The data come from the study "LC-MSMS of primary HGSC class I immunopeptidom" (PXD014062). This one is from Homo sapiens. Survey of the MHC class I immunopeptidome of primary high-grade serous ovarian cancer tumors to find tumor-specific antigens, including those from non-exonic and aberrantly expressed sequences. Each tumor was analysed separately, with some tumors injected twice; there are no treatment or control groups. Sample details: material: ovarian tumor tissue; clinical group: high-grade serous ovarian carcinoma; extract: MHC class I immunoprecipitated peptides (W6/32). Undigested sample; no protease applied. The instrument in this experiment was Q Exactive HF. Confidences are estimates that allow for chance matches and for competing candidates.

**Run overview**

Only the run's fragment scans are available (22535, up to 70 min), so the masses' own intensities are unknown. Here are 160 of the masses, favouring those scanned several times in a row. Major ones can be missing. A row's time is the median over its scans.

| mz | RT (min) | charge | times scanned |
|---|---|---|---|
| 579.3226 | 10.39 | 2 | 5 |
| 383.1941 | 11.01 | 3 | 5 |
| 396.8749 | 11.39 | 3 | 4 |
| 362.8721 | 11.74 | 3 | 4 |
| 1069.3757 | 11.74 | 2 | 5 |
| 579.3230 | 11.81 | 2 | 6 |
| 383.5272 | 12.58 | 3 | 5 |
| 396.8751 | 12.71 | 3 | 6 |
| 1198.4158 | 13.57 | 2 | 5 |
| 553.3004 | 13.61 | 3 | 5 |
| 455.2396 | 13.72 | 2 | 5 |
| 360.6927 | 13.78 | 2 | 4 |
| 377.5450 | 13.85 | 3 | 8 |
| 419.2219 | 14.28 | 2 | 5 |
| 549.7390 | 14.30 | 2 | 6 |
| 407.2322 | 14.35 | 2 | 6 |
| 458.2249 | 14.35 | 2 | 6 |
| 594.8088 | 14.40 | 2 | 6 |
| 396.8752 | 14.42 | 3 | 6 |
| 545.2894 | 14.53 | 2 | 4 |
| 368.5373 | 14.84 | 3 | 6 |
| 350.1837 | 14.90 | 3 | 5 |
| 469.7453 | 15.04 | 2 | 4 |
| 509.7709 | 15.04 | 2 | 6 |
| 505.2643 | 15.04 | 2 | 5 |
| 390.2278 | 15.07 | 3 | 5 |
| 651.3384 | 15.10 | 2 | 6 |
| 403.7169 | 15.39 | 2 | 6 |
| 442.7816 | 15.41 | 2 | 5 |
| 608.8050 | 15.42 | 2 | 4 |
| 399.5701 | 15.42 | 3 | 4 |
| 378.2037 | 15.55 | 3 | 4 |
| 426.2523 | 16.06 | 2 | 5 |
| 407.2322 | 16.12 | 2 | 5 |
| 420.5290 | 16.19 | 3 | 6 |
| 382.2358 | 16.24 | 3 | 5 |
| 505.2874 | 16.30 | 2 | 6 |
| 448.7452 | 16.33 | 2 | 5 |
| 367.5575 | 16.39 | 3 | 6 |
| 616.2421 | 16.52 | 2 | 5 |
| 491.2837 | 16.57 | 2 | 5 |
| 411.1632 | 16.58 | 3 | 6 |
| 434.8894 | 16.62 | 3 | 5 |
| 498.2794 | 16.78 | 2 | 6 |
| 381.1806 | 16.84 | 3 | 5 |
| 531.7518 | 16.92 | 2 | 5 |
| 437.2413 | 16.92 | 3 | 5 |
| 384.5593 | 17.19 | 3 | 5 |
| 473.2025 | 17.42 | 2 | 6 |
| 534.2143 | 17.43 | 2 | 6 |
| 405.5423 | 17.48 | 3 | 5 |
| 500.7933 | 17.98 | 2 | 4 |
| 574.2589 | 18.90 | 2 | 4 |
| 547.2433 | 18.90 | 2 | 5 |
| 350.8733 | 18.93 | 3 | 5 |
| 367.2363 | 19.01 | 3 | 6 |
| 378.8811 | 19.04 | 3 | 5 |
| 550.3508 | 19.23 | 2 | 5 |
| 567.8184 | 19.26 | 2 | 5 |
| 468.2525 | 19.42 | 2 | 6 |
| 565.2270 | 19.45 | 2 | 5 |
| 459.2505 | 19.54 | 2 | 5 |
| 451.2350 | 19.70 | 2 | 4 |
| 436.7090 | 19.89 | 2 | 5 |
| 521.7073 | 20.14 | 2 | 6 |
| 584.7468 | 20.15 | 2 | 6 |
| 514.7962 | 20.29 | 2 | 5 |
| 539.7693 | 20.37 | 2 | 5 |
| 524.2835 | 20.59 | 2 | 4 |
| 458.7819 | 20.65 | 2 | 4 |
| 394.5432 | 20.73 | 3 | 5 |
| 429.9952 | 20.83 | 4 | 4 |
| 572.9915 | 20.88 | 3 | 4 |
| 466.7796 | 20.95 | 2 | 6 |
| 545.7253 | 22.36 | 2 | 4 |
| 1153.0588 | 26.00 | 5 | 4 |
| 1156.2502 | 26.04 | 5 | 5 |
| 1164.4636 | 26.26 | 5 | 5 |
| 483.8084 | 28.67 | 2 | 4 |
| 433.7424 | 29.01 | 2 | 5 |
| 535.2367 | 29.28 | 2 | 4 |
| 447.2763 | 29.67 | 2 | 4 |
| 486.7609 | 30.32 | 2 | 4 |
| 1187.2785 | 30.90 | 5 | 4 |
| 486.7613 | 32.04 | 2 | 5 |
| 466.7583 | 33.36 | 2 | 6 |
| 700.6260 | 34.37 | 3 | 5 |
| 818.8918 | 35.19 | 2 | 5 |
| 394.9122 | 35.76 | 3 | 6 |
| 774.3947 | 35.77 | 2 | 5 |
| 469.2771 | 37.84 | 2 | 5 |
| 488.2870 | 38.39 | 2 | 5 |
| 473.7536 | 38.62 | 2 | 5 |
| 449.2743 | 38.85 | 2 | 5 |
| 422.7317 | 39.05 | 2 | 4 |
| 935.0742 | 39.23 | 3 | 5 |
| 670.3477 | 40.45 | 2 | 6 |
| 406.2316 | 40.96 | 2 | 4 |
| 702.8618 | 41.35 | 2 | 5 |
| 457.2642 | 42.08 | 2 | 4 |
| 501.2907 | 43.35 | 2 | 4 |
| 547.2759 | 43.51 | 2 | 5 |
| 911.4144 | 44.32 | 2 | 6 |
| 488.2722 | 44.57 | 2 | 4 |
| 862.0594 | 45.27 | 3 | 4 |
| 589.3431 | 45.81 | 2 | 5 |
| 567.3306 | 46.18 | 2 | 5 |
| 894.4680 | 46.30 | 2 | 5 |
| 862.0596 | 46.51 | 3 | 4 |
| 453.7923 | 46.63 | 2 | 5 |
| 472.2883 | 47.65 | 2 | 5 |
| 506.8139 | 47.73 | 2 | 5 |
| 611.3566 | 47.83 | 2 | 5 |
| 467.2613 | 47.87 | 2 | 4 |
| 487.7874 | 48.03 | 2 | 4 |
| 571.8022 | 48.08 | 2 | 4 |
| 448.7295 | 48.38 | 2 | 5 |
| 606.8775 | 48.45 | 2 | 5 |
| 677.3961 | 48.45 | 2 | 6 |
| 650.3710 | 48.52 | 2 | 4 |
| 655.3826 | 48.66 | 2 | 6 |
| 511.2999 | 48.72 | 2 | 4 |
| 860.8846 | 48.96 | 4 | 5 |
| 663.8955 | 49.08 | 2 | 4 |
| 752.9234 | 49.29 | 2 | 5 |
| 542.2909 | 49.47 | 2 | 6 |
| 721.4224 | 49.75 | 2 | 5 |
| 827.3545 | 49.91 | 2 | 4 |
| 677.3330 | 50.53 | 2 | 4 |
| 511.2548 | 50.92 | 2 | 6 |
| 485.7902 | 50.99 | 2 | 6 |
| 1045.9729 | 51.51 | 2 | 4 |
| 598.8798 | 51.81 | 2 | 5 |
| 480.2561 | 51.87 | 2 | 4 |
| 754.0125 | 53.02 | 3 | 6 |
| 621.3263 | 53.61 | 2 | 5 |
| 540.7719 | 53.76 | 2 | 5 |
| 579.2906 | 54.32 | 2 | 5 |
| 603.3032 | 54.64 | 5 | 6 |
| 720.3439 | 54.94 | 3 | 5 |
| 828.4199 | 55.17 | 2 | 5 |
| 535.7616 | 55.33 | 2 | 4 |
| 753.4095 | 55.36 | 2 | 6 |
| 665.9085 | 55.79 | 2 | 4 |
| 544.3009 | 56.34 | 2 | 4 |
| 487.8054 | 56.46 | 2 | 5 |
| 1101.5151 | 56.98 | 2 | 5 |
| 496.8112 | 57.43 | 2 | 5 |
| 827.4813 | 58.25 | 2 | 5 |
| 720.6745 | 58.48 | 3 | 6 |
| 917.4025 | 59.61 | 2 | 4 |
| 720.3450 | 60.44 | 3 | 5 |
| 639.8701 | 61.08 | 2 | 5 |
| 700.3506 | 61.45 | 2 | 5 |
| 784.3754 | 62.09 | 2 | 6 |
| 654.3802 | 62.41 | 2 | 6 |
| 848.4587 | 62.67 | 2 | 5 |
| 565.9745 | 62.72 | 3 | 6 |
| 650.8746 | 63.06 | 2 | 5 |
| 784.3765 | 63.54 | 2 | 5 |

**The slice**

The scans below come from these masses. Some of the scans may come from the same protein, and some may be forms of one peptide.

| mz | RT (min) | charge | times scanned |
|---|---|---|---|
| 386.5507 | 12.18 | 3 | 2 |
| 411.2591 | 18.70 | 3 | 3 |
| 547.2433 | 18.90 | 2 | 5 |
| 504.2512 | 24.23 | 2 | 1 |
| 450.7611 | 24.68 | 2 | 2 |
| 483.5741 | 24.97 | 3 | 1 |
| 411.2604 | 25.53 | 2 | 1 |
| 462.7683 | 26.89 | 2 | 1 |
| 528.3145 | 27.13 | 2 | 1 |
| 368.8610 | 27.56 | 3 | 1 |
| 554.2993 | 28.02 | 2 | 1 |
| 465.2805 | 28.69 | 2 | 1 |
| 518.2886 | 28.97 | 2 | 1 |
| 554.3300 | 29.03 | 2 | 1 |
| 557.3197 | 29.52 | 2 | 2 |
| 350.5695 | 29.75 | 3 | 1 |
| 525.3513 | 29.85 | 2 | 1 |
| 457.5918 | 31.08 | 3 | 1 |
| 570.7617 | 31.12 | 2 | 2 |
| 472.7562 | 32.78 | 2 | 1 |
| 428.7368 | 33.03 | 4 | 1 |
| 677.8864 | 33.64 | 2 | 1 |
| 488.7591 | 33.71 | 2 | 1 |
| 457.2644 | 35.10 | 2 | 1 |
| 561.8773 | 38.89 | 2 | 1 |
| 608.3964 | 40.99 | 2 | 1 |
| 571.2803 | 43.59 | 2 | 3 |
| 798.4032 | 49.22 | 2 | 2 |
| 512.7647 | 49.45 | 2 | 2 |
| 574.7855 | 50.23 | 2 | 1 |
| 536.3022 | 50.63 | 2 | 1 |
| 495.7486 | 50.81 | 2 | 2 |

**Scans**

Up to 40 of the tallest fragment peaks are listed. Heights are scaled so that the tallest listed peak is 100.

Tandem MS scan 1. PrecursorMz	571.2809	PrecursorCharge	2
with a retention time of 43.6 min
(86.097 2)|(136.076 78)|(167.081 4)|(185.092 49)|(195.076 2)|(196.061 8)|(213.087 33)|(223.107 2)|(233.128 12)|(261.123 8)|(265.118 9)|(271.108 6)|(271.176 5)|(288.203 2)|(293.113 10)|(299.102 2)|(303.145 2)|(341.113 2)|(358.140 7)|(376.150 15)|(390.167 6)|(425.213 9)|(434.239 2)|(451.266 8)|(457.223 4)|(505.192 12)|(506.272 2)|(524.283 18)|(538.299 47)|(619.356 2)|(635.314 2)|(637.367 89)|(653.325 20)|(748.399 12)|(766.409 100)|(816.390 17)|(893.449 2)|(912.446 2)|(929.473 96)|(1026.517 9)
Best match: DPYEVSYRI [high, 99%]
Source protein: Protein BTG2 (BTG2, P78543) (or a close relative)
Assignments: {"imm. L/I": 86.097, "imm. Y": 136.076, "a2": 185.092, "b2-H2O": 195.076, "b2": 213.087, "internal-PY-CO": 233.128, "internal-PY": 261.123, "internal-YE-CO": 265.118, "y2-NH3": 271.176, "y2": 288.203, "internal-YE": 293.113, "b3-H2O": 358.140, "b3": 376.150, "internal-PYE": 390.167, "y3-NH3": 434.239, "y3": 451.266, "b4": 505.192, "internal-VSYR": 506.272, "y4": 538.299, "y5-H2O": 619.356, "y5": 637.367, "y6-H2O": 748.399, "y6": 766.409, "y7-NH3": 912.446, "y7": 929.473, "y8": 1026.517}

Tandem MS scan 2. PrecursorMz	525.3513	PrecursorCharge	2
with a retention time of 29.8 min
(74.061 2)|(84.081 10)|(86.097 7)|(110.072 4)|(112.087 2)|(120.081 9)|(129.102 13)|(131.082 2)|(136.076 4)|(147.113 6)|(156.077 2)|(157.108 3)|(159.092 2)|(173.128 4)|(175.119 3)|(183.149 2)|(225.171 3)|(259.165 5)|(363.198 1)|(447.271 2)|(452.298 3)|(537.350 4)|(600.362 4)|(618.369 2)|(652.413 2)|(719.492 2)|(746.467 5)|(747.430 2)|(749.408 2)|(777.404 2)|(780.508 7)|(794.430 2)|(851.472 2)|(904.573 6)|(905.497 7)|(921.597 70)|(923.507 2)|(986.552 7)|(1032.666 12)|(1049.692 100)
Best match: RLPVAPLRK [fairly high, 90%]
Source protein: Complement C1s subcomponent (C1S, P09871)
Assignments: {"imm. K-NH3": 84.081, "imm. L/I": 86.097, "imm. R-NH3": 112.087, "y1-H2O": 129.102, "y1": 147.113, "b8++": 452.298, "b5": 537.350, "y7": 780.508, "parent": 1049.692}

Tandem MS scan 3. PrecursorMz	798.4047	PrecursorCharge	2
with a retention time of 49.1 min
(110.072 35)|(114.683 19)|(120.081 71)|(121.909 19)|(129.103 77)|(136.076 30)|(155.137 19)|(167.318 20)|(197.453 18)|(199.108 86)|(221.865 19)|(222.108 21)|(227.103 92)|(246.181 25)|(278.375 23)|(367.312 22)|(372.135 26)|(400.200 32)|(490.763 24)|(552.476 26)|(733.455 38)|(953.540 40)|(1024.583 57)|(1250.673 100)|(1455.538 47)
Best match: no confident match

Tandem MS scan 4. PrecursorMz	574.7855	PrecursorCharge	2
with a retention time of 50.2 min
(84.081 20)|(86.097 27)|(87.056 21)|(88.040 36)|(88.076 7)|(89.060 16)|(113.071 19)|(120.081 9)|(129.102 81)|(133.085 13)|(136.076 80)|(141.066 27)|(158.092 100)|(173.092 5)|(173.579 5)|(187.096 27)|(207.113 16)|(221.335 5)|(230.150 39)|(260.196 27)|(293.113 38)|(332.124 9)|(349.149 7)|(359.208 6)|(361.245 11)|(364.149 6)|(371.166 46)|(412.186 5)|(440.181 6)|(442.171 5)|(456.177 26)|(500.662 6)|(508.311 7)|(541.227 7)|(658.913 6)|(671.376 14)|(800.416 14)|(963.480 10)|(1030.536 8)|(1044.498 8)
Best match: NAYEYFTKI [high, 99%]
Source protein: Bcl-2 homologous antagonist/killer (BAK1, Q16611)
Assignments: {"imm. K-NH3": 84.081, "imm. L/I": 86.097, "a1": 87.056, "imm. F": 120.081, "imm. Y": 136.076, "a2": 158.092, "internal-TK": 230.150, "y2": 260.196, "internal-YE": 293.113, "b3-NH3": 332.124, "b3": 349.149, "y3": 361.245, "internal-AYE": 364.149, "internal-YFT": 412.186, "internal-EYF": 440.181, "internal-YEY": 456.177, "y4": 508.311, "internal-EYFT": 541.227, "y5": 671.376, "y6": 800.416, "y7": 963.480}

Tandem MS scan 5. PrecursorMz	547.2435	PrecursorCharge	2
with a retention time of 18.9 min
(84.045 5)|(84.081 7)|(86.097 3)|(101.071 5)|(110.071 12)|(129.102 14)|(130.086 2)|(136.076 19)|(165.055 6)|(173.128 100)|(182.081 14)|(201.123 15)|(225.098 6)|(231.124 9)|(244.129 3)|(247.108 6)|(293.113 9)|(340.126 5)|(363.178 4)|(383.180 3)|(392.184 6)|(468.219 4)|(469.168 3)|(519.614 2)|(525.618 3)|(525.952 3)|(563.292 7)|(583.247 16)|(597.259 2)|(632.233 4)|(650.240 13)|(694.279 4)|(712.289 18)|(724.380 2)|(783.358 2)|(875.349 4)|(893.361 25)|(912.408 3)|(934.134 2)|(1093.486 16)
Best match: TVDKHSDEY [high, 99%]
Source protein: CCAAT/enhancer-binding protein beta (CEBPB, P17676)
Assignments: {"imm. E-H2O": 84.045, "imm. K-NH3": 84.081, "imm. H": 110.071, "imm. Y": 136.076, "a2": 173.128, "y1": 182.081, "b2": 201.123, "internal-HS": 225.098, "internal-DK": 244.129, "y2-H2O": 293.113, "internal-HSD": 340.126, "b7-H2O++": 383.180, "b7++": 392.184, "internal-DKHS": 468.219, "internal-HSDE": 469.168, "b5-H2O": 563.292, "y5-H2O": 632.233, "y5": 650.240, "b7": 783.358, "y7-H2O": 875.349, "y7": 893.361, "b8": 912.408}

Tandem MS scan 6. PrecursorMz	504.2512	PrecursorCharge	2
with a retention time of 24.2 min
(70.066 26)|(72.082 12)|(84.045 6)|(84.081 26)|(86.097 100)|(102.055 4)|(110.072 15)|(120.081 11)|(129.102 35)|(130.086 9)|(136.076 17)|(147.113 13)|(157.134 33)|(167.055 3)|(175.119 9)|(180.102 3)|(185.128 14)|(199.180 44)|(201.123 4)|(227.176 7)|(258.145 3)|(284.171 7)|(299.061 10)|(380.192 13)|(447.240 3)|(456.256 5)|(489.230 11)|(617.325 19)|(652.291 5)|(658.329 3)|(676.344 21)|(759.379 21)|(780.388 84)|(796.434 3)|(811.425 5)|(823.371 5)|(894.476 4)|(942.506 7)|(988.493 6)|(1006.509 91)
Best match: ALM(ox)GYATHK [high, 99%]
Source protein: Interferon alpha-inducible protein 6 (IFI6, P09912)
Assignments: {"imm. K-NH3": 84.081, "imm. L/I": 86.097, "imm. H": 110.072, "y1-H2O": 129.102, "y1-NH3": 130.086, "imm. Y": 136.076, "y1": 147.113, "a2": 157.134, "b2": 185.128, "y2": 284.171, "y4": 456.256, "y6-H2O": 658.329, "y6": 676.344, "y7-CH4SO": 759.379, "y7": 823.371}

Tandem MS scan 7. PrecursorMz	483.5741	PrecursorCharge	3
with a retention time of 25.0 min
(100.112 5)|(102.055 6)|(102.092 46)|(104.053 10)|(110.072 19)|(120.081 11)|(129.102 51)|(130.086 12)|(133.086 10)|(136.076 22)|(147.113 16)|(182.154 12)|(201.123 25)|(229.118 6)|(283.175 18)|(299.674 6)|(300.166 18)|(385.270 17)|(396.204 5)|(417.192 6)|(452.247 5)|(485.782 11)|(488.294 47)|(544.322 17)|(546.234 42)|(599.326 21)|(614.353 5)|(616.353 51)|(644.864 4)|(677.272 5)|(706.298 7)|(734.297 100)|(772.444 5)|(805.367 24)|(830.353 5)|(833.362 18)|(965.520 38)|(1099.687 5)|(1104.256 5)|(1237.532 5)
Best match: RMEEMGVQGGRAK [high, 99%]
Source protein: Protein CASC3 (CASC3, O15234)
Assignments: {"imm. E": 102.055, "imm. M": 104.053, "y1-H2O": 129.102, "y1-NH3": 130.086, "y1": 147.113, "y2-NH3": 201.123, "y6-NH3++": 300.166, "b3": 417.192, "y9++": 452.247, "y5": 488.294, "b4": 546.234, "y6-NH3": 599.326, "y6": 616.353, "b5": 677.272, "a6": 706.298, "b6": 734.297, "y8": 772.444, "a7": 805.367, "b7": 833.362}

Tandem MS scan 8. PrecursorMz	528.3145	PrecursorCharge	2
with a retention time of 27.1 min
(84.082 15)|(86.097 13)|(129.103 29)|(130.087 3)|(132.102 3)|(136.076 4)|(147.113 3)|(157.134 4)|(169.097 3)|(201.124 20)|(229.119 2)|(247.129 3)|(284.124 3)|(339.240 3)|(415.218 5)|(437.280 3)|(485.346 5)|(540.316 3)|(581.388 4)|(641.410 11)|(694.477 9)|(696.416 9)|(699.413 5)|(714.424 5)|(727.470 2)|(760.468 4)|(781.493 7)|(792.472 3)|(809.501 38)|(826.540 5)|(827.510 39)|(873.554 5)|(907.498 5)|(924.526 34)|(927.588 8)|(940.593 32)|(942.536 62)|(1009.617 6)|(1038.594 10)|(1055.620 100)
Best match: DLKRKPADL [high, 99%]
Source protein: Chloride intracellular channel protein 4 (CLIC4, Q9Y696) (or a close relative)
Assignments: {"imm. K-NH3": 84.082, "imm. L/I": 86.097, "y1": 132.102, "internal-PA": 169.097, "a2": 201.124, "b2": 229.119, "y2": 247.129, "internal-PAD": 284.124, "y4": 415.218, "b5": 641.410, "y6": 699.413, "b7-NH3": 792.472, "b7": 809.501, "y7": 827.510, "b8-NH3": 907.498, "b8": 924.526, "y8": 940.593, "parent": 1055.620}

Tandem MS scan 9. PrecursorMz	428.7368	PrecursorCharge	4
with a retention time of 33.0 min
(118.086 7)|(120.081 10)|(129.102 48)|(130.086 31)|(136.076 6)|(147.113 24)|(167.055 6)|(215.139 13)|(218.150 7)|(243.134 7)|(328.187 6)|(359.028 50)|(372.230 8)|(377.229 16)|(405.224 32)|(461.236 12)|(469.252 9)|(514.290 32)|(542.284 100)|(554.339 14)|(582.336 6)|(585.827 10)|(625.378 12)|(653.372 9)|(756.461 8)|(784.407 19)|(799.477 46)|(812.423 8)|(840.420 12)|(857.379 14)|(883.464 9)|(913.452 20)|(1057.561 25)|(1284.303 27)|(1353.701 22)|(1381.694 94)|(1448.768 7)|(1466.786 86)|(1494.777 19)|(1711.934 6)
Best match: RTFHIEEPRTGGLAK [high, 99%]
Source protein: GPI-anchor transamidase component PIGT (PIGT, Q969N2)
Assignments: {"imm. F": 120.081, "y1-H2O": 129.102, "y1-NH3": 130.086, "y1": 147.113, "internal-IE-CO": 215.139, "y2": 218.150, "internal-IE": 243.134, "b5++": 328.187, "a3": 377.229, "b3": 405.224, "b12+++": 461.236, "internal-PRTGG": 469.252, "a4": 514.290, "b4": 542.284, "internal-PRTGGL": 582.336, "y11++": 585.827, "b6": 784.407, "y8": 799.477, "b7": 913.452, "y10": 1057.561, "a12": 1353.701, "b12": 1381.694, "a13": 1466.786, "b13": 1494.777, "parent": 1711.934}

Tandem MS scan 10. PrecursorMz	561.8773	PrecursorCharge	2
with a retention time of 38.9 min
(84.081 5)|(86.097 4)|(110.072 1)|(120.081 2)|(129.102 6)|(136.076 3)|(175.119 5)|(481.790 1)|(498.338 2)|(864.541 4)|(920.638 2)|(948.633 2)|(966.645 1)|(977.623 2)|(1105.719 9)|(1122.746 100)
Best match: KLNIRPLLR [fairly high, 90%]
Source protein: 116 kDa U5 small nuclear ribonucleoprotein component (EFTUD2, Q15029)
Assignments: {"imm. K-NH3": 84.081, "imm. L/I": 86.097, "y1": 175.119, "y4": 498.338, "y7-NH3": 864.541, "a8": 920.638, "b8": 948.633, "y8-NH3": 977.623, "parent": 1122.746}

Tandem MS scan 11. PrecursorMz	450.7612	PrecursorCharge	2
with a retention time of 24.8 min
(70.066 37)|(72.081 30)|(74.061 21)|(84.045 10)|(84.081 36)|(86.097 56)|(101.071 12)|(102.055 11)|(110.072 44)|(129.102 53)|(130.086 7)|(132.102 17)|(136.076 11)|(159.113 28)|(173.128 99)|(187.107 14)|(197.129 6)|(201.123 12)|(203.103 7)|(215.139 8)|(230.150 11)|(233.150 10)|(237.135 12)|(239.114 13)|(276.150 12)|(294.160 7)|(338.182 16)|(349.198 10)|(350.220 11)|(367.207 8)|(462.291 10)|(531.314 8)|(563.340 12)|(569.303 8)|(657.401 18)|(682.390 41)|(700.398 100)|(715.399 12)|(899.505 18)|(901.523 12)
Best match: TVHTKTTL [high, 99%]
Source protein: Sorting nexin-5 (SNX5, Q9Y5X3)
Assignments: {"imm. V": 72.081, "a1": 74.061, "imm. K-NH3": 84.081, "imm. L/I": 86.097, "imm. H": 110.072, "y1": 132.102, "a2": 173.128, "b2": 201.123, "internal-TT": 203.103, "y2-H2O": 215.139, "internal-TK": 230.150, "y2": 233.150, "internal-VH": 237.135, "internal-HT": 239.114, "b3": 338.182, "internal-HTK-H2O": 349.198, "internal-HTK": 367.207, "y4": 462.291, "y5": 563.340, "y6-H2O": 682.390, "y6": 700.398}

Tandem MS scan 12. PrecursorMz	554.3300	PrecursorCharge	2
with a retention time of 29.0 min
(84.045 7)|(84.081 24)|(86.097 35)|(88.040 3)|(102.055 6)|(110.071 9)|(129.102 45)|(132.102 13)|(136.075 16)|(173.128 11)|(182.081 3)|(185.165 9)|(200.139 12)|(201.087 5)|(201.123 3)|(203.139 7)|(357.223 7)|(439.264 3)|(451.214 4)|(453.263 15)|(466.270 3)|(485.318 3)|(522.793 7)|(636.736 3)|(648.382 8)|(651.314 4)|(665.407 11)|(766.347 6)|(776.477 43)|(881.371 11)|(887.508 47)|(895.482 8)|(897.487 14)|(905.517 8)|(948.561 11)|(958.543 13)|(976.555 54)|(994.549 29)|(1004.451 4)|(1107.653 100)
Best match: SLRKYKEAL [high, 99%]
Source protein: Rho GDP-dissociation inhibitor 1 (ARHGDIA, P52565)
Assignments: {"imm. E-H2O": 84.045, "imm. K-NH3": 84.081, "imm. L/I": 86.097, "imm. E": 102.055, "y1": 132.102, "imm. Y": 136.075, "a2": 173.128, "internal-EA": 201.087, "b2": 201.123, "y2": 203.139, "b3": 357.223, "b7++": 453.263, "b4": 485.318, "b5": 648.382, "b6": 776.477, "b7-H2O": 887.508, "b7": 905.517, "a8": 948.561, "b8-H2O": 958.543, "b8": 976.555, "parent": 1107.653}

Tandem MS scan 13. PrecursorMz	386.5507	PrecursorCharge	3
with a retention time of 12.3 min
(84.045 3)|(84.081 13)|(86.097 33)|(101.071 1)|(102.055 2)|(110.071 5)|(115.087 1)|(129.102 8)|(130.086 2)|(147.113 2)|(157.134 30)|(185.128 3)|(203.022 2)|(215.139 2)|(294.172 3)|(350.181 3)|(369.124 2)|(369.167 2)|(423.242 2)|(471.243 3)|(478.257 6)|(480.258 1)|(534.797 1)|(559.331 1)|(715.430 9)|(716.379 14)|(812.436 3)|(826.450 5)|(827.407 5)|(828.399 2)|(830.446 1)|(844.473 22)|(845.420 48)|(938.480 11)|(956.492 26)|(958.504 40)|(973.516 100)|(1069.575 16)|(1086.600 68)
Best match: ALEERQRQK [high, 99%]
Source protein: MAP7 domain-containing protein 1 (MAP7D1, Q3KQU3)
Assignments: {"imm. E-H2O": 84.045, "imm. K-NH3": 84.081, "imm. L/I": 86.097, "imm. Q": 101.071, "imm. E": 102.055, "y1-H2O": 129.102, "y1-NH3": 130.086, "y1": 147.113, "a2": 157.134, "b2": 185.128, "y7-H2O++": 478.257, "y8-H2O++": 534.797, "y4": 559.331, "y5": 715.430, "y6": 844.473, "y7-NH3": 956.492, "y7": 973.516, "y8-NH3": 1069.575, "y8": 1086.600}

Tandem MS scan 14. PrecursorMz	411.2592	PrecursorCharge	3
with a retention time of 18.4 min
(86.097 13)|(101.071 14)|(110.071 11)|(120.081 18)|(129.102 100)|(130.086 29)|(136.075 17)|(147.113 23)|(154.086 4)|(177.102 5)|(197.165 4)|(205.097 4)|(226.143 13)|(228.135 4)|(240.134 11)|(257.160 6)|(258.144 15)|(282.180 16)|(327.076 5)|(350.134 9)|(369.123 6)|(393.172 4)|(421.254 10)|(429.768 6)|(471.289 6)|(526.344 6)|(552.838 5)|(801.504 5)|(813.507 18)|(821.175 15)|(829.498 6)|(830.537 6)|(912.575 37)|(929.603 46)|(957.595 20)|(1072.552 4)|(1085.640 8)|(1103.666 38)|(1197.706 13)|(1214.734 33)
Best match: KIRQKGFVQK [high, 99%]
Source protein: Coiled-coil domain-containing protein 80 (CCDC80, Q76M96)
Assignments: {"imm. L/I": 86.097, "imm. Q": 101.071, "imm. F": 120.081, "y1-H2O": 129.102, "y1-NH3": 130.086, "y1": 147.113, "y2-H2O": 257.160, "y2-NH3": 258.144, "b7-NH3++": 421.254, "b7++": 429.768, "b4": 526.344, "a8": 929.603, "b8": 957.595, "y9": 1103.666}

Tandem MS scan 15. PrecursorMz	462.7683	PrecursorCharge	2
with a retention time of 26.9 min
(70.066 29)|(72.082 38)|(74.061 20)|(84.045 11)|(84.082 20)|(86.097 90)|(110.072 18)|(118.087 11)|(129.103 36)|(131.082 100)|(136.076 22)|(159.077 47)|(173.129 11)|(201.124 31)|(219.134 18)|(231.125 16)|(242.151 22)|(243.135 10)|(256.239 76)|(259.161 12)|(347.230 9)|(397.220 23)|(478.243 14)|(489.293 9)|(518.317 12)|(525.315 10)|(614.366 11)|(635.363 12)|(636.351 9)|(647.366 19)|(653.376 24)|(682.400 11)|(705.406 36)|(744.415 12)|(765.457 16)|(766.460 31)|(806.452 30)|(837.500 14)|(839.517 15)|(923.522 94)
Best match: not identified

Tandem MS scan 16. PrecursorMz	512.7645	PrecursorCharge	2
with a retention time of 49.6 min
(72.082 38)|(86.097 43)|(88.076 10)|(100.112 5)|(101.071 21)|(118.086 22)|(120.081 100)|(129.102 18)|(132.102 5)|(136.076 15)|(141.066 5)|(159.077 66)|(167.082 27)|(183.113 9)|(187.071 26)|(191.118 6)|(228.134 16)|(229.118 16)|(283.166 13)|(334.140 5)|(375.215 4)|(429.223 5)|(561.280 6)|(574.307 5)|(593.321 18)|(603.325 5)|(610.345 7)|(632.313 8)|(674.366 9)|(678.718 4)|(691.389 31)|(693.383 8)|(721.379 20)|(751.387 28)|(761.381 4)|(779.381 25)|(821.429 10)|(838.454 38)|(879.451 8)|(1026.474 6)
Best match: DAFARAFQV [high, 99%]
Source protein: 72 kDa type IV collagenase (MMP2, P08253)
Assignments: {"imm. V": 72.082, "imm. Q": 101.071, "y1": 118.086, "imm. F": 120.081, "a2": 159.077, "b2": 187.071, "y2-H2O": 228.134, "y2-NH3": 229.118, "b3": 334.140, "internal-FAR": 375.215, "b5": 561.280, "y5-NH3": 603.325, "b6": 632.313, "y6-NH3": 674.366, "y6": 691.389, "a7": 751.387, "b7-H2O": 761.381, "b7": 779.381, "y7-NH3": 821.429, "y7": 838.454}

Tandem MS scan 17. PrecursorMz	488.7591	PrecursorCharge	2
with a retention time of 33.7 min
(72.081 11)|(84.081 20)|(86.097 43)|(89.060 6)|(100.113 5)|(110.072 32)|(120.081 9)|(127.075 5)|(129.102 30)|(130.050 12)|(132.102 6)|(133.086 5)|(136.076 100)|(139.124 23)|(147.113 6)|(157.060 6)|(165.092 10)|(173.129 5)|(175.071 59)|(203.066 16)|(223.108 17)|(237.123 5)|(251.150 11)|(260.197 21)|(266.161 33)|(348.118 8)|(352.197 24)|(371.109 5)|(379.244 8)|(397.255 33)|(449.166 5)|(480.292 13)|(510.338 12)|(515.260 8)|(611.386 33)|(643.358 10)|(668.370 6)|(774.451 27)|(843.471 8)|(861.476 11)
Best match: DSYTLHKI [high, 99%]
Source protein: 26S proteasome regulatory subunit 8 (PSMC5, P62195)
Assignments: {"imm. K-NH3": 84.081, "imm. L/I": 86.097, "imm. H": 110.072, "y1": 132.102, "imm. Y": 136.076, "a2": 175.071, "b2": 203.066, "internal-LH": 251.150, "y2": 260.197, "internal-HK": 266.161, "b3-H2O": 348.118, "internal-TLH": 352.197, "y3-H2O": 379.244, "y3": 397.255, "b4-H2O": 449.166, "internal-TLHK": 480.292, "y4": 510.338, "internal-YTLH": 515.260, "y5": 611.386, "y6": 774.451, "y7-H2O": 843.471, "y7": 861.476}

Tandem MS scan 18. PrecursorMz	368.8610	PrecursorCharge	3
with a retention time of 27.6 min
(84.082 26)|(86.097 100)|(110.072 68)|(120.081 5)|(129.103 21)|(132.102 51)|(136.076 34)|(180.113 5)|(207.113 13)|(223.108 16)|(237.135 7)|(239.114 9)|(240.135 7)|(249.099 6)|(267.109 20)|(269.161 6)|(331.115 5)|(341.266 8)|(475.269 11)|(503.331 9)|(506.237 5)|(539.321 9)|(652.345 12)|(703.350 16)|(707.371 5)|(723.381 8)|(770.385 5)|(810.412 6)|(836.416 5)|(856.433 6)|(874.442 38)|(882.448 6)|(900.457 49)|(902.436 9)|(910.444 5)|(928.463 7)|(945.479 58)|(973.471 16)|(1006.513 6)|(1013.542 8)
Best match: HEKEKSYAL [high, 99%]
Source protein: Zinc finger and SCAN domain-containing protein 18 (ZSCAN18, Q8TBC5)
Assignments: {"imm. K-NH3": 84.082, "imm. L/I": 86.097, "imm. H": 110.072, "y1": 132.102, "imm. Y": 136.076, "a2": 239.114, "b2-H2O": 249.099, "b2": 267.109, "b4-H2O": 506.237, "b5": 652.345, "a7": 874.442, "b7": 902.436, "a8": 945.479, "b8": 973.471}

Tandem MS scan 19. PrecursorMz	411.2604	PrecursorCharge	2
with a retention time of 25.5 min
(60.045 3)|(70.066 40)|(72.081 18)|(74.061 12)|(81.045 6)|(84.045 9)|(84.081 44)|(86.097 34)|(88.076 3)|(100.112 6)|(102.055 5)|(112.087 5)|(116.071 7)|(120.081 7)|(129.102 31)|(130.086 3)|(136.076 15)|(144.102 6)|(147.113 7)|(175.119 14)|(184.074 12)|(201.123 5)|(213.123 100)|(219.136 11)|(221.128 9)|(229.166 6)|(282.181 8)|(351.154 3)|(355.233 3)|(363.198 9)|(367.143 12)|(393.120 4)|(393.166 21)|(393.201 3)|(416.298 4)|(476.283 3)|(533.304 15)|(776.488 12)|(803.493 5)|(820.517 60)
Best match: unassigned

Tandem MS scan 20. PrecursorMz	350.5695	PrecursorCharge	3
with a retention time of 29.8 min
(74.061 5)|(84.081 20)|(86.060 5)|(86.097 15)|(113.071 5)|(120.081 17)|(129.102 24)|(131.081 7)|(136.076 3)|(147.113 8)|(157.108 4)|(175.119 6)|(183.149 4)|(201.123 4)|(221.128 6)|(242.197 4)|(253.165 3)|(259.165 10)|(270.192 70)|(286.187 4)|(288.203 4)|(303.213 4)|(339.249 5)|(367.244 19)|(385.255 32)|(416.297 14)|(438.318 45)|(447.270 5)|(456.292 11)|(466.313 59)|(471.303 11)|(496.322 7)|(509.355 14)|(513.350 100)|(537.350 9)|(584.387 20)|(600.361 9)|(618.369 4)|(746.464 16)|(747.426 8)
Best match: RLPVAPLRK [high, 99%]
Source protein: Complement C1s subcomponent (C1S, P09871)
Assignments: {"y1++": 74.061, "imm. K-NH3": 84.081, "imm. L/I": 86.097, "y1-H2O": 129.102, "y1": 147.113, "b3-H2O++": 175.119, "a2": 242.197, "b2-NH3": 253.165, "b2": 270.192, "y2-NH3": 286.187, "y2": 303.213, "a3": 339.249, "b3": 367.244, "y3": 416.297, "a4": 438.318, "b4": 466.313, "y4-NH3": 496.322, "a5": 509.355, "y4": 513.350, "b5": 537.350, "y5": 584.387}

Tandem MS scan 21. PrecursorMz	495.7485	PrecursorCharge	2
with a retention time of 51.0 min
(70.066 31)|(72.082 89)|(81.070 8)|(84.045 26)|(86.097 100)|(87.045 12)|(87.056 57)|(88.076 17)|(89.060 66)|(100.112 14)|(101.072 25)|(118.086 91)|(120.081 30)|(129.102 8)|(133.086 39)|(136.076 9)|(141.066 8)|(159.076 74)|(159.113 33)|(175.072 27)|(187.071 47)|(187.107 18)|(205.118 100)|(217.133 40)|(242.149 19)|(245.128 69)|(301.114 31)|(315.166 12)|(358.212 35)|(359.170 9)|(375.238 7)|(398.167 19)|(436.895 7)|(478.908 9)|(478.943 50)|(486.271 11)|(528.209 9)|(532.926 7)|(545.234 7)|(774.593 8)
Best match: DANPFLQSV [fairly high, 95%]
Source protein: Mediator of RNA polymerase II transcription subunit 15 (MED15, Q96RN5)
Assignments: {"imm. P": 70.066, "imm. V": 72.082, "imm. Q-NH3": 84.045, "imm. L/I": 86.097, "imm. N": 87.056, "imm. Q": 101.072, "y1": 118.086, "imm. F": 120.081, "a2": 159.076, "b2": 187.071, "y2-H2O": 187.107, "y2": 205.118, "internal-PF-CO": 217.133, "internal-LQ": 242.149, "internal-PF": 245.128, "b3": 301.114, "y3-H2O": 315.166, "internal-PFL": 358.212, "internal-NPF": 359.170, "b4": 398.167, "internal-PFLQ": 486.271, "b5-NH3": 528.209, "b5": 545.234}

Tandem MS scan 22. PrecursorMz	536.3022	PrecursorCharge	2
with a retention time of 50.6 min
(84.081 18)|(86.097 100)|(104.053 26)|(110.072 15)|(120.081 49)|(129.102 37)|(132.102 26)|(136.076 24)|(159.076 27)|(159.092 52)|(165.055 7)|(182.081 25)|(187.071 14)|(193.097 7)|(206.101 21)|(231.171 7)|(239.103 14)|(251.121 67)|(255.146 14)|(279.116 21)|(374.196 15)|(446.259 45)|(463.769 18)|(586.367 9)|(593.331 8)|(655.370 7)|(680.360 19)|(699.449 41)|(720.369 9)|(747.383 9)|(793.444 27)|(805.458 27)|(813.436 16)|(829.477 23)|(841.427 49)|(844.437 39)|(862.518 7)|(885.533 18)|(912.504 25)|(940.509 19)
Best match: DAWLRAQVI [high, 99%]
Source protein: Tudor domain-containing protein 7 (TDRD7, Q8NHU6)
Assignments: {"imm. L/I": 86.097, "y1": 132.102, "a2": 159.076, "imm. W": 159.092, "b2": 187.071, "y2": 231.171, "y5": 586.367, "y6": 699.449, "a7": 813.436, "b7": 841.427, "y7": 885.533, "a8": 912.504, "b8": 940.509}

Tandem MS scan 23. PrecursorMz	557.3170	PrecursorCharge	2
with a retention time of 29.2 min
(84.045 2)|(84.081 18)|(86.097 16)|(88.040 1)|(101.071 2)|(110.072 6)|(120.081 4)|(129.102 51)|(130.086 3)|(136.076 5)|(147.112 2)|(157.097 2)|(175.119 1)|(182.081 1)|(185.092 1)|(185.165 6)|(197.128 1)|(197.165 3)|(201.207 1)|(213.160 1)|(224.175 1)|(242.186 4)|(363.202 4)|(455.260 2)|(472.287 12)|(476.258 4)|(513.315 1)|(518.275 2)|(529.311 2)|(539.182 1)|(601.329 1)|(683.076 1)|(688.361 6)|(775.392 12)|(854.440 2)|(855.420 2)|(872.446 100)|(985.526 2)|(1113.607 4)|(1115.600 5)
Best match: KLPSSEPLSR [high, 99%]
Source protein: Sarcospan (SSPN, Q14714)
Assignments: {"imm. E-H2O": 84.045, "imm. K-NH3": 84.081, "imm. L/I": 86.097, "internal-PS-CO": 157.097, "y1": 175.119, "internal-PS": 185.092, "b2-H2O": 224.175, "b2": 242.186, "y4-NH3": 455.260, "y4": 472.287, "y5": 601.329, "y6": 688.361, "y7": 775.392, "y8-H2O": 854.440, "y8-NH3": 855.420, "y8": 872.446, "y9": 985.526}

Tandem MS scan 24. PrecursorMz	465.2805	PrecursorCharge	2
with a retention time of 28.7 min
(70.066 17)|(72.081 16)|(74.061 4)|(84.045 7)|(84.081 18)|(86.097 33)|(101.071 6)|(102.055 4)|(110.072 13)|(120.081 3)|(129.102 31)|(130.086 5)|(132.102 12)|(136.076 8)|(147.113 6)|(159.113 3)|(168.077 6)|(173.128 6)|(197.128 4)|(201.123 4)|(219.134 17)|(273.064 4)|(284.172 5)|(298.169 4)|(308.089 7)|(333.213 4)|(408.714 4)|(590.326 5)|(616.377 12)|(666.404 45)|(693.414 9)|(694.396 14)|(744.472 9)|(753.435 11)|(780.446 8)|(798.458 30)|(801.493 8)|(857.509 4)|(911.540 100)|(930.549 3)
Best match: QGKARAVSL [high, 99%]
Source protein: Tissue-resident T-cell transcription regulator protein ZNF683 (ZNF683, Q8IZ20)
Assignments: {"imm. V": 72.081, "imm. Q-NH3": 84.045, "imm. K-NH3": 84.081, "imm. L/I": 86.097, "a1": 101.071, "y1": 132.102, "b2-H2O": 168.077, "y2-H2O": 201.123, "y2": 219.134, "b6-NH3++": 298.169, "y6": 616.377, "b7-H2O": 693.414, "b7-NH3": 694.396, "y7": 744.472, "b8-H2O": 780.446, "b8": 798.458, "y8": 801.493}

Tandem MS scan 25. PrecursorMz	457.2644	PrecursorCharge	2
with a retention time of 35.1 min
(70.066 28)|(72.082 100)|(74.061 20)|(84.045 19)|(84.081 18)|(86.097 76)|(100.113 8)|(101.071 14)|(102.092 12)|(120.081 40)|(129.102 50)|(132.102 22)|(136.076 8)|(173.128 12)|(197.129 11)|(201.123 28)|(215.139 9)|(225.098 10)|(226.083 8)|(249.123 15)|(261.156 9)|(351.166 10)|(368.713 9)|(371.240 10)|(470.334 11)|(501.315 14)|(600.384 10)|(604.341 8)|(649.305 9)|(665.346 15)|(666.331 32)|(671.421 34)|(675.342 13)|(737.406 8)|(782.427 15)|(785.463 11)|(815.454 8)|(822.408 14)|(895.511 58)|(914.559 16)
Best match: QNAVRNVL [high, 99%]
Source protein: Cleavage and polyadenylation specificity factor subunit 1 (CPSF1, Q10570)
Assignments: {"imm. V": 72.082, "imm. Q-NH3": 84.045, "imm. L/I": 86.097, "a1": 101.071, "y1": 132.102, "b2-H2O": 225.098, "b2-NH3": 226.083, "y4": 501.315, "y5": 600.384, "b6-H2O": 665.346, "b6-NH3": 666.331, "y6": 671.421, "b7": 782.427, "y7": 785.463}

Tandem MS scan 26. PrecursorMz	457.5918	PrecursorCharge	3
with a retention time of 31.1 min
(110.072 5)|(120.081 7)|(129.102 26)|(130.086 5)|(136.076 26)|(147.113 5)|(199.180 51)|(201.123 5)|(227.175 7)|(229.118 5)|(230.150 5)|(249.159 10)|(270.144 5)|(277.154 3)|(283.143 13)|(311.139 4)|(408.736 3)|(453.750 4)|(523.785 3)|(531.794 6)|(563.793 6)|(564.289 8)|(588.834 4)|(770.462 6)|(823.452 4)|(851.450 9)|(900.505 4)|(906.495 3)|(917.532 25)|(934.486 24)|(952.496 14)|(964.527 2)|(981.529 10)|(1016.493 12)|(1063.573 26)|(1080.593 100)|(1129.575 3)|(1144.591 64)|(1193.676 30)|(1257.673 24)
Best match: IIYFARKANM(ox)K [fairly high, 90%]
Source protein: Vascular cell adhesion protein 1 (VCAM1, P19320)
Assignments: {"imm. F": 120.081, "y1-H2O": 129.102, "y1-NH3": 130.086, "imm. Y": 136.076, "y1": 147.113, "a2": 199.180, "b2": 227.175, "y2-CH4SO": 230.150, "y9-NH3++": 564.289, "y7-CH4SO": 770.462, "y8-CH4SO": 917.532, "y8": 981.529, "y9-CH4SO": 1080.593, "y9": 1144.591, "y10-CH4SO": 1193.676, "y10": 1257.673}

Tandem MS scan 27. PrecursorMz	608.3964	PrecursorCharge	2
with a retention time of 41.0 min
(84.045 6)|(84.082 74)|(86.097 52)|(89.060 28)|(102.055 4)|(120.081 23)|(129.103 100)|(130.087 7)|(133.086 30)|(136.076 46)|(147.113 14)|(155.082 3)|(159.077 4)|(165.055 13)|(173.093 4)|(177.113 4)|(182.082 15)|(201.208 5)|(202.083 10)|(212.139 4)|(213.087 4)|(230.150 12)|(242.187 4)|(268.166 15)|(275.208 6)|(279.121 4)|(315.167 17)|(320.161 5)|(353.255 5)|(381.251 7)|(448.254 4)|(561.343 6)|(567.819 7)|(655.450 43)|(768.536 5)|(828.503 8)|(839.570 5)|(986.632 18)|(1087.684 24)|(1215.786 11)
Best match: KTFALPGIIKK [high, 99%]
Source protein: F-BAR domain only protein 2 (FCHO2, Q0JRZ9)
Assignments: {"imm. K-NH3": 84.082, "imm. L/I": 86.097, "imm. F": 120.081, "y1-H2O": 129.103, "y1-NH3": 130.087, "y1": 147.113, "b2-H2O": 212.139, "b2": 230.150, "internal-LPG": 268.166, "y2": 275.208, "internal-TFA": 320.161, "internal-LPGI": 381.251, "b4": 448.254, "b5": 561.343, "y6": 655.450, "y7": 768.536, "b8": 828.503, "y8": 839.570, "y9": 986.632, "y10": 1087.684, "parent": 1215.786}

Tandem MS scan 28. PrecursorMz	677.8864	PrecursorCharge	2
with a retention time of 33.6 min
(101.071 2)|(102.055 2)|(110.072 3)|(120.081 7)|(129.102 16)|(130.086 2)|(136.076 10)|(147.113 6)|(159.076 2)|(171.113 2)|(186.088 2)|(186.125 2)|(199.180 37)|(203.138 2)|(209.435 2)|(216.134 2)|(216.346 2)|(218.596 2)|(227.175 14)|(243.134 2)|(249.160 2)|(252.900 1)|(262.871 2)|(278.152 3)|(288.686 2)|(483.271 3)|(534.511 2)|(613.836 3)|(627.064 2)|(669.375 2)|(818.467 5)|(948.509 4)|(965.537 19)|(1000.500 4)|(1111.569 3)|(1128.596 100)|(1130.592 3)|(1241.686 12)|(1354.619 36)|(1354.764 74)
Against scan 26, this peptide measures about 16.00 Da lighter. Shared peaks include that scan's b2 and y1. Shifted by that mass: scan 26's y8 to 965.537, y9 to 1128.596, y10 to 1241.686.
Best match: IIYFARKANMK [high, 99%]
Source protein: Vascular cell adhesion protein 1 (VCAM1, P19320)
Assignments: {"imm. F": 120.081, "y1-H2O": 129.102, "y1-NH3": 130.086, "imm. Y": 136.076, "y1": 147.113, "internal-AN": 186.088, "a2": 199.180, "b2": 227.175, "y2": 278.152, "y8++": 483.271, "parent-NH3++": 669.375, "y7": 818.467, "y8-NH3": 948.509, "y8": 965.537, "y9-NH3": 1111.569, "y9": 1128.596, "y10": 1241.686, "parent": 1354.764}

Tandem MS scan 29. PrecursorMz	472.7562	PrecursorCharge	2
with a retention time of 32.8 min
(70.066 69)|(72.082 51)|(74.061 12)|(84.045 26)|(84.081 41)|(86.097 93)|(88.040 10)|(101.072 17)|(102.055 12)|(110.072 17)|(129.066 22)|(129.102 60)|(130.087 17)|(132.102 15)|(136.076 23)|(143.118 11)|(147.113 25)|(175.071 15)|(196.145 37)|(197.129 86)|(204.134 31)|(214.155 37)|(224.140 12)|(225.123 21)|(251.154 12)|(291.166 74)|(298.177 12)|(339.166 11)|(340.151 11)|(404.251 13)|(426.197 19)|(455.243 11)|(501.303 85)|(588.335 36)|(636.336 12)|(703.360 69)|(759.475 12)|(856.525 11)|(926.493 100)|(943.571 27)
Best match: QIDSPLSGK [high, 99%]
Source protein: Vascular cell adhesion protein 1 (VCAM1, P19320)
Assignments: {"imm. P": 70.066, "imm. Q-NH3": 84.045, "imm. K-NH3": 84.081, "imm. L/I": 86.097, "imm. D": 88.040, "a1": 101.072, "y1-H2O": 129.102, "y1-NH3": 130.087, "y1": 147.113, "y2": 204.134, "a2": 214.155, "b2-H2O": 224.140, "b2-NH3": 225.123, "y5++": 251.154, "y3": 291.166, "internal-SPL": 298.177, "b3-H2O": 339.166, "b3-NH3": 340.151, "y4": 404.251, "b4-H2O": 426.197, "y5": 501.303, "y6": 588.335, "b6-H2O": 636.336, "y7": 703.360}

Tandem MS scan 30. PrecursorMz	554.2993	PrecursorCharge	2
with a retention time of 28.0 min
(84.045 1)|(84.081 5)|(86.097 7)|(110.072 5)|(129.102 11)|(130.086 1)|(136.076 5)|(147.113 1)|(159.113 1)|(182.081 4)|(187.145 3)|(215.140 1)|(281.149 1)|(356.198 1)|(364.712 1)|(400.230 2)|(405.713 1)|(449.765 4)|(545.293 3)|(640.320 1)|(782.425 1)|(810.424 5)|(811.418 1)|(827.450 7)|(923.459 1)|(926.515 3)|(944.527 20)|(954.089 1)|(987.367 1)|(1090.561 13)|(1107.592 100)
Best match: RTERNVAVY [fairly high, 90%]
Source protein: Glycerol-3-phosphate acyltransferase 1, mitochondrial (GPAM, Q9HCL2)
Assignments: {"imm. E-H2O": 84.045, "imm. Y": 136.076, "y1": 182.081, "y2": 281.149, "b7-NH3++": 405.713, "parent-H2O++": 545.293, "b5-NH3": 640.320, "b7-NH3": 810.424, "b7": 827.450, "b8": 926.515, "parent": 1107.592}

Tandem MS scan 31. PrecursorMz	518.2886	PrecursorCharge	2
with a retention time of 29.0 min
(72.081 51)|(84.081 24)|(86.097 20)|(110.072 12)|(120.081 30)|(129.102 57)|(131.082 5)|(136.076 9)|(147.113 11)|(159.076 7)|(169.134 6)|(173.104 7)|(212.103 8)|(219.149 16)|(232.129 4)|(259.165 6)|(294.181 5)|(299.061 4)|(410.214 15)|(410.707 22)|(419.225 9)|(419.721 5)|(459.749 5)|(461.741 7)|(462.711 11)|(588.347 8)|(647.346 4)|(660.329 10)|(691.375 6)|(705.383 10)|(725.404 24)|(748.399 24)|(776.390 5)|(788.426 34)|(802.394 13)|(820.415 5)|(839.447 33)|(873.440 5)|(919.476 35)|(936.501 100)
Best match: VPNHRSLNV [high, 99%]
Source protein: Selenoprotein N (SELENON, Q9NZV5)
Assignments: {"imm. V": 72.081, "imm. L/I": 86.097, "imm. H": 110.072, "a2": 169.134, "internal-PN": 212.103, "y2": 232.129, "b8++": 459.749, "y5": 588.347, "internal-PNHRSL": 705.383, "y6": 725.404, "y7": 839.447, "y8-NH3": 919.476, "y8": 936.501}

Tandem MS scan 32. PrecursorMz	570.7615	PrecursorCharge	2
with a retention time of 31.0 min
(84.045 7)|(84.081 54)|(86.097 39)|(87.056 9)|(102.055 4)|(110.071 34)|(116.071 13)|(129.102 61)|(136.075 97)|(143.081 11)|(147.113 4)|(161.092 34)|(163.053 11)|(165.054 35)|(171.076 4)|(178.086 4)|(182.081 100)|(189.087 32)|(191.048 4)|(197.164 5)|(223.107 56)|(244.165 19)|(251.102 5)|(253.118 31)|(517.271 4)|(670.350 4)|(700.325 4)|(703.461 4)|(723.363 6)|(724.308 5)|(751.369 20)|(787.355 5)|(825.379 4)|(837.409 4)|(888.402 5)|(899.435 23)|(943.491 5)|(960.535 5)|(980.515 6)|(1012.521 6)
Best match: TSDNGKDGLAY [fairly high, 90%]
Source protein: Fizzy-related protein homolog (FZR1, Q9UM11)
Assignments: {"imm. K-NH3": 84.081, "imm. L/I": 86.097, "imm. N": 87.056, "imm. Y": 136.075, "a2": 161.092, "b2-H2O": 171.076, "y1": 182.081, "b2": 189.087, "y2": 253.118, "y7": 723.363, "y8": 837.409, "b9": 888.402}

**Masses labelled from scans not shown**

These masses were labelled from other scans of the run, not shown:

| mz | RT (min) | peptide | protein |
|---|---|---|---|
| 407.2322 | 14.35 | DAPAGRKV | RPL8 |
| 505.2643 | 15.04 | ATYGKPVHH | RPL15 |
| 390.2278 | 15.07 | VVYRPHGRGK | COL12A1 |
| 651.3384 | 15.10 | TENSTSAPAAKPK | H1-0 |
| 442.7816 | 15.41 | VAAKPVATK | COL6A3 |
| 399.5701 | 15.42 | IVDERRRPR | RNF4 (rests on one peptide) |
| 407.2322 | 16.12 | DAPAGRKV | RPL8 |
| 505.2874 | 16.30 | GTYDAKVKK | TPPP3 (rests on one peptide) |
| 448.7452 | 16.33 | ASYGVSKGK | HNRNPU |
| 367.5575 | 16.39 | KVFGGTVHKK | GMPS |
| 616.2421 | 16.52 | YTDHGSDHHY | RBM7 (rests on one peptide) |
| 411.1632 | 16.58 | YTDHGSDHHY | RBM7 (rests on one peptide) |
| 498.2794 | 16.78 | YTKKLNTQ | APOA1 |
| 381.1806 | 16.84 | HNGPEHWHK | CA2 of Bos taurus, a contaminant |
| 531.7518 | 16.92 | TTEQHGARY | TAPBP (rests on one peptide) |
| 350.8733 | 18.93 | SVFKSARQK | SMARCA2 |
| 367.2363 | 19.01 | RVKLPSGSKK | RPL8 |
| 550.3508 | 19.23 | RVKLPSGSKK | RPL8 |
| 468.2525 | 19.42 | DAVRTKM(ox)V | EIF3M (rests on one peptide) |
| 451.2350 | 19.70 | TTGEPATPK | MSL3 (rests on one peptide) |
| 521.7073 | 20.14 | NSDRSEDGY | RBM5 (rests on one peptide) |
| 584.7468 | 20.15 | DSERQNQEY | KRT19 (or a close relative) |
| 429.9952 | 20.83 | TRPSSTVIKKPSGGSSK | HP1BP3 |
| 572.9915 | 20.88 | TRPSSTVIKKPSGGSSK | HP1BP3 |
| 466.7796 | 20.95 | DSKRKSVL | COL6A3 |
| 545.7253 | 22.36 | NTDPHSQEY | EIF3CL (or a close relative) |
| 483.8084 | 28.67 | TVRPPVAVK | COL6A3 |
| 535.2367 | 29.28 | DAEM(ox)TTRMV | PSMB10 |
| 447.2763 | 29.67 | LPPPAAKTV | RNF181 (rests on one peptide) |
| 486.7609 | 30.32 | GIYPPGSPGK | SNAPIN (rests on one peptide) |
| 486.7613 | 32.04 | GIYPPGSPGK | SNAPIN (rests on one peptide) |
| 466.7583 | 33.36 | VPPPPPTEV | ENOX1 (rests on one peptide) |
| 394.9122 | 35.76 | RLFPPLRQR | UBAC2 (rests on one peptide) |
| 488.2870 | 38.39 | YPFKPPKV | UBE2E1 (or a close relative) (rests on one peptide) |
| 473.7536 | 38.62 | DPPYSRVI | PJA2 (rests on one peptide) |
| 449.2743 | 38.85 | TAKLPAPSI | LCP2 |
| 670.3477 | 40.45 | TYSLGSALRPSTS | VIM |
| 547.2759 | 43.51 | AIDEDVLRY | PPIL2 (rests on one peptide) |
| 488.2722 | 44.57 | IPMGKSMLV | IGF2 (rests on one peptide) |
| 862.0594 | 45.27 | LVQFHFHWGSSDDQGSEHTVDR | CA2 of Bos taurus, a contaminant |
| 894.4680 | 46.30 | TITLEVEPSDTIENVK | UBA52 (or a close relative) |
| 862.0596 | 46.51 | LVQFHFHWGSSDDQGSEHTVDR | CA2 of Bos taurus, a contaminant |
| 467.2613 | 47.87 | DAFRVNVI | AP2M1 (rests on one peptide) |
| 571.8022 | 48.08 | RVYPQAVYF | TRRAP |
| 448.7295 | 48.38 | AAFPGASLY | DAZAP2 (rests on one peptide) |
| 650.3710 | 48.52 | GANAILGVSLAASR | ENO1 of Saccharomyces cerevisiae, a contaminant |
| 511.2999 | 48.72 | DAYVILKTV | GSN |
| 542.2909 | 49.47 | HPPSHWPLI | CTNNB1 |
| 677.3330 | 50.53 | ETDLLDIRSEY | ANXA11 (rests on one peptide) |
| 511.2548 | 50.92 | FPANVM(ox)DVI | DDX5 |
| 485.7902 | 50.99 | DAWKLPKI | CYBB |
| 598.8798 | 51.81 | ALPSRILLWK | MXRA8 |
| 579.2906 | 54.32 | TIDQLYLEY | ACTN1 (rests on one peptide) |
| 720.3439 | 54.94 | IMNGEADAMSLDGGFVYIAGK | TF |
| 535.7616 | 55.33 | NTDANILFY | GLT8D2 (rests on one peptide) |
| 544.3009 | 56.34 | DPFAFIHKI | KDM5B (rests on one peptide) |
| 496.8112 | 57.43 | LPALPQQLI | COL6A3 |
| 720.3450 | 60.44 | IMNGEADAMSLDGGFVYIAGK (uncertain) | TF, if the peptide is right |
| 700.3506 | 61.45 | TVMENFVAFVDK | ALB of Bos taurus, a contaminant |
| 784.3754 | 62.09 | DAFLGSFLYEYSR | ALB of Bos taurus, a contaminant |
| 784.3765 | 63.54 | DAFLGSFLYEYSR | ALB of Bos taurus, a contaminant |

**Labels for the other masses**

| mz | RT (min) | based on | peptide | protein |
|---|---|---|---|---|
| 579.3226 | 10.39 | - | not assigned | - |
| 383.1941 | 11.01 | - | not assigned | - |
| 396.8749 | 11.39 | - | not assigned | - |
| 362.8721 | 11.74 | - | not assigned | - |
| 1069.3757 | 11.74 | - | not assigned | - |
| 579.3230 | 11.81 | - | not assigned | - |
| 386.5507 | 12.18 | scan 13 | ALEERQRQK | MAP7D1 |
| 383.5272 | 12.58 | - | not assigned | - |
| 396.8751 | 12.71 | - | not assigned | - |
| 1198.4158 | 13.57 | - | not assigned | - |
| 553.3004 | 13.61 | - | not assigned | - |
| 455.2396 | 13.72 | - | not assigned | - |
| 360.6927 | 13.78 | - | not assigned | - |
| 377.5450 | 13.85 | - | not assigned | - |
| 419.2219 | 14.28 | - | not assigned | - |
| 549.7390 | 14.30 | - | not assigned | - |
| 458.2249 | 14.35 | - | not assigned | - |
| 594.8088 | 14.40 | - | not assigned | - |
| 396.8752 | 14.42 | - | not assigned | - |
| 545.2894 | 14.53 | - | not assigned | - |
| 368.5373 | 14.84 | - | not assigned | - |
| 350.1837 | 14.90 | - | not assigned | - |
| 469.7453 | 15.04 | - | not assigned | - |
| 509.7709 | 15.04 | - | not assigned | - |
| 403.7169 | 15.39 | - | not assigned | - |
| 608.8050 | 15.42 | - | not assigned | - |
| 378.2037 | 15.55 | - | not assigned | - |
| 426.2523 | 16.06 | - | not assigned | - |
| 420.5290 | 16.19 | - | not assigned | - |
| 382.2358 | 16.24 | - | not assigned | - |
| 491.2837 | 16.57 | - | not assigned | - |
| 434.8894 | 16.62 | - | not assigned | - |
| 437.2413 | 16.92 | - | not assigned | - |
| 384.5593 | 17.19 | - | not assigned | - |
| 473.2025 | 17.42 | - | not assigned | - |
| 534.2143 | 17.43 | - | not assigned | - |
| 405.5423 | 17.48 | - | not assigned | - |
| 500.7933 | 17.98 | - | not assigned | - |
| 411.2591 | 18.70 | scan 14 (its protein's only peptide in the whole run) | KIRQKGFVQK | CCDC80 (rests on one peptide) |
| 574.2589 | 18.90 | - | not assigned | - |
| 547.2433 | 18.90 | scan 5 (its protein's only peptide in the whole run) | TVDKHSDEY | CEBPB (rests on one peptide) |
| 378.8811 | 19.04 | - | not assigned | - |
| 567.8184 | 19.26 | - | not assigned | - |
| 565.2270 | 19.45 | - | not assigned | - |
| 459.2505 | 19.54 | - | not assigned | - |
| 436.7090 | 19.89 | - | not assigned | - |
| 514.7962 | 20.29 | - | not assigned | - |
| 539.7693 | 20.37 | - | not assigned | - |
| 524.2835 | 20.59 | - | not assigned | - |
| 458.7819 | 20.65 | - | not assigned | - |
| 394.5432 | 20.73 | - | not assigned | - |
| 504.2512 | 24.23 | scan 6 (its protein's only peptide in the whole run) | ALM(ox)GYATHK | IFI6 (rests on one peptide) |
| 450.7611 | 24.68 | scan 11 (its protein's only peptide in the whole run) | TVHTKTTL | SNX5 (rests on one peptide) |
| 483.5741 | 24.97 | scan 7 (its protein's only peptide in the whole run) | RMEEMGVQGGRAK | CASC3 (rests on one peptide) |
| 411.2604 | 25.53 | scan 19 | not assigned | - |
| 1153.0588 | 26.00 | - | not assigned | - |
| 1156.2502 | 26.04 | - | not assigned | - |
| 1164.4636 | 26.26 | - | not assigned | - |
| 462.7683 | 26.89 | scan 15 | not assigned | - |
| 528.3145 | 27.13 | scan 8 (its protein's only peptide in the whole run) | DLKRKPADL | CLIC4 (or a close relative) (rests on one peptide) |
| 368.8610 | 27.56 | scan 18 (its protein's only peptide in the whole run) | HEKEKSYAL | ZSCAN18 (rests on one peptide) |
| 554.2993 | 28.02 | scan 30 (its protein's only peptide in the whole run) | RTERNVAVY | GPAM (rests on one peptide) |
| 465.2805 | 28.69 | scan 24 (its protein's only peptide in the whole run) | QGKARAVSL | ZNF683 (rests on one peptide) |
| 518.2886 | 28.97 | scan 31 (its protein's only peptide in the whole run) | VPNHRSLNV | SELENON (rests on one peptide) |
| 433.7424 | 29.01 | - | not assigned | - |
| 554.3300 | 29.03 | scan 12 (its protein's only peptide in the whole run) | SLRKYKEAL | ARHGDIA (rests on one peptide) |
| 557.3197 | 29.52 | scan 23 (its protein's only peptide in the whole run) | KLPSSEPLSR | SSPN (rests on one peptide) |
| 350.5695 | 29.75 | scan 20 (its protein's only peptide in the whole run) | RLPVAPLRK | C1S (rests on one peptide) |
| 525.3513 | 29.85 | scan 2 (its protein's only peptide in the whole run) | RLPVAPLRK | C1S (rests on one peptide) |
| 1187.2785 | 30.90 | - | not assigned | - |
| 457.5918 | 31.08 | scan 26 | IIYFARKANM(ox)K | VCAM1 |
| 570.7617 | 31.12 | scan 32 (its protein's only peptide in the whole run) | TSDNGKDGLAY | FZR1 (rests on one peptide) |
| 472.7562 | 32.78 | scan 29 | QIDSPLSGK | VCAM1 |
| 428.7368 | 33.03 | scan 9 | RTFHIEEPRTGGLAK | PIGT |
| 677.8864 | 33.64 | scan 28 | IIYFARKANMK | VCAM1 |
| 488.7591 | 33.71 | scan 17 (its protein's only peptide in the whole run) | DSYTLHKI | PSMC5 (rests on one peptide) |
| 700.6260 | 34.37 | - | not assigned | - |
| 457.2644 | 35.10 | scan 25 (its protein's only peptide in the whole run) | QNAVRNVL | CPSF1 (rests on one peptide) |
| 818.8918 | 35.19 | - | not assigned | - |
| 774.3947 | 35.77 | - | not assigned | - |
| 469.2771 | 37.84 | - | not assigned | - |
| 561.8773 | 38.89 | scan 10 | KLNIRPLLR | EFTUD2 |
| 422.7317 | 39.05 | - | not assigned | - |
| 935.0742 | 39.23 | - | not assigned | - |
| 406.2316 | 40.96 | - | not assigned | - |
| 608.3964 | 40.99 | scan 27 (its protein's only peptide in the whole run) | KTFALPGIIKK | FCHO2 (rests on one peptide) |
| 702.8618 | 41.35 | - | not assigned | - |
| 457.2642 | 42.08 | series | likely an ethoxylated polymer, in a series 44.026 Da apart in neutral mass | - |
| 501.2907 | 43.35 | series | likely an ethoxylated polymer, in a series 44.026 Da apart in neutral mass | - |
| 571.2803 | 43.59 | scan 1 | DPYEVSYRI | BTG2 (or a close relative) |
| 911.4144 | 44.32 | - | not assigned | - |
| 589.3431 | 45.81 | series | likely an ethoxylated polymer, in a series 44.026 Da apart in neutral mass | - |
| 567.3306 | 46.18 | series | likely an ethoxylated polymer, in a series 44.026 Da apart in neutral mass | - |
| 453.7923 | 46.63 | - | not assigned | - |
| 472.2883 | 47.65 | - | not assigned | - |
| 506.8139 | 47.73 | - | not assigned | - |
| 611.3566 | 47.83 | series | likely an ethoxylated polymer, in a series 44.026 Da apart in neutral mass | - |
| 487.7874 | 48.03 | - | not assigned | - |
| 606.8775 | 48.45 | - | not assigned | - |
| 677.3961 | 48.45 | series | likely an ethoxylated polymer, in a series 44.026 Da apart in neutral mass | - |
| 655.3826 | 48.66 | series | likely an ethoxylated polymer, in a series 44.026 Da apart in neutral mass | - |
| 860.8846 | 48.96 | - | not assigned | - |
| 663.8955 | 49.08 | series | likely an ethoxylated polymer, in a series 44.026 Da apart in neutral mass | - |
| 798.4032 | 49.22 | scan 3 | not assigned | - |
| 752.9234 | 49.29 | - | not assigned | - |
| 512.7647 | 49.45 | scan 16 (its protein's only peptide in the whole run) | DAFARAFQV | MMP2 (rests on one peptide) |
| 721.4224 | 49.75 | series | likely an ethoxylated polymer, in a series 44.026 Da apart in neutral mass | - |
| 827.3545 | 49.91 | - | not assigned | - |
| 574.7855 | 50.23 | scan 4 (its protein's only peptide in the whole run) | NAYEYFTKI | BAK1 (rests on one peptide) |
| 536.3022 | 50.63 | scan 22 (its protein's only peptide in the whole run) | DAWLRAQVI | TDRD7 (rests on one peptide) |
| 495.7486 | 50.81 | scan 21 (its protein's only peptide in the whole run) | DANPFLQSV | MED15 (rests on one peptide) |
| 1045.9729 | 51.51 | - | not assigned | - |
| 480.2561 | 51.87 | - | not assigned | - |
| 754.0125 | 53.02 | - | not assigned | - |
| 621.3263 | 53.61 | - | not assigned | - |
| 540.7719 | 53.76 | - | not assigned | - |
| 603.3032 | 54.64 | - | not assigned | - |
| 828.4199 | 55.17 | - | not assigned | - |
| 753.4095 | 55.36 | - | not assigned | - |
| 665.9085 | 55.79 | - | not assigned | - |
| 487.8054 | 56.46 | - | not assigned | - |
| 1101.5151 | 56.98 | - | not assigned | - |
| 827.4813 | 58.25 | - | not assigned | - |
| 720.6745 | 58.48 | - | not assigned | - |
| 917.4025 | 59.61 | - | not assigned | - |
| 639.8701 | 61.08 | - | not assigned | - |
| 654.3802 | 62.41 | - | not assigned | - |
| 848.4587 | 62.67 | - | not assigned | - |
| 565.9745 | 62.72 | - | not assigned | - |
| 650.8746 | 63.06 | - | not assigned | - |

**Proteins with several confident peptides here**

- Scans 26, 28 and 29: 2 peptides of Vascular cell adhesion protein 1 (VCAM1, P19320). These scans cover residues 350-358 and 716-726 of its 739 residues.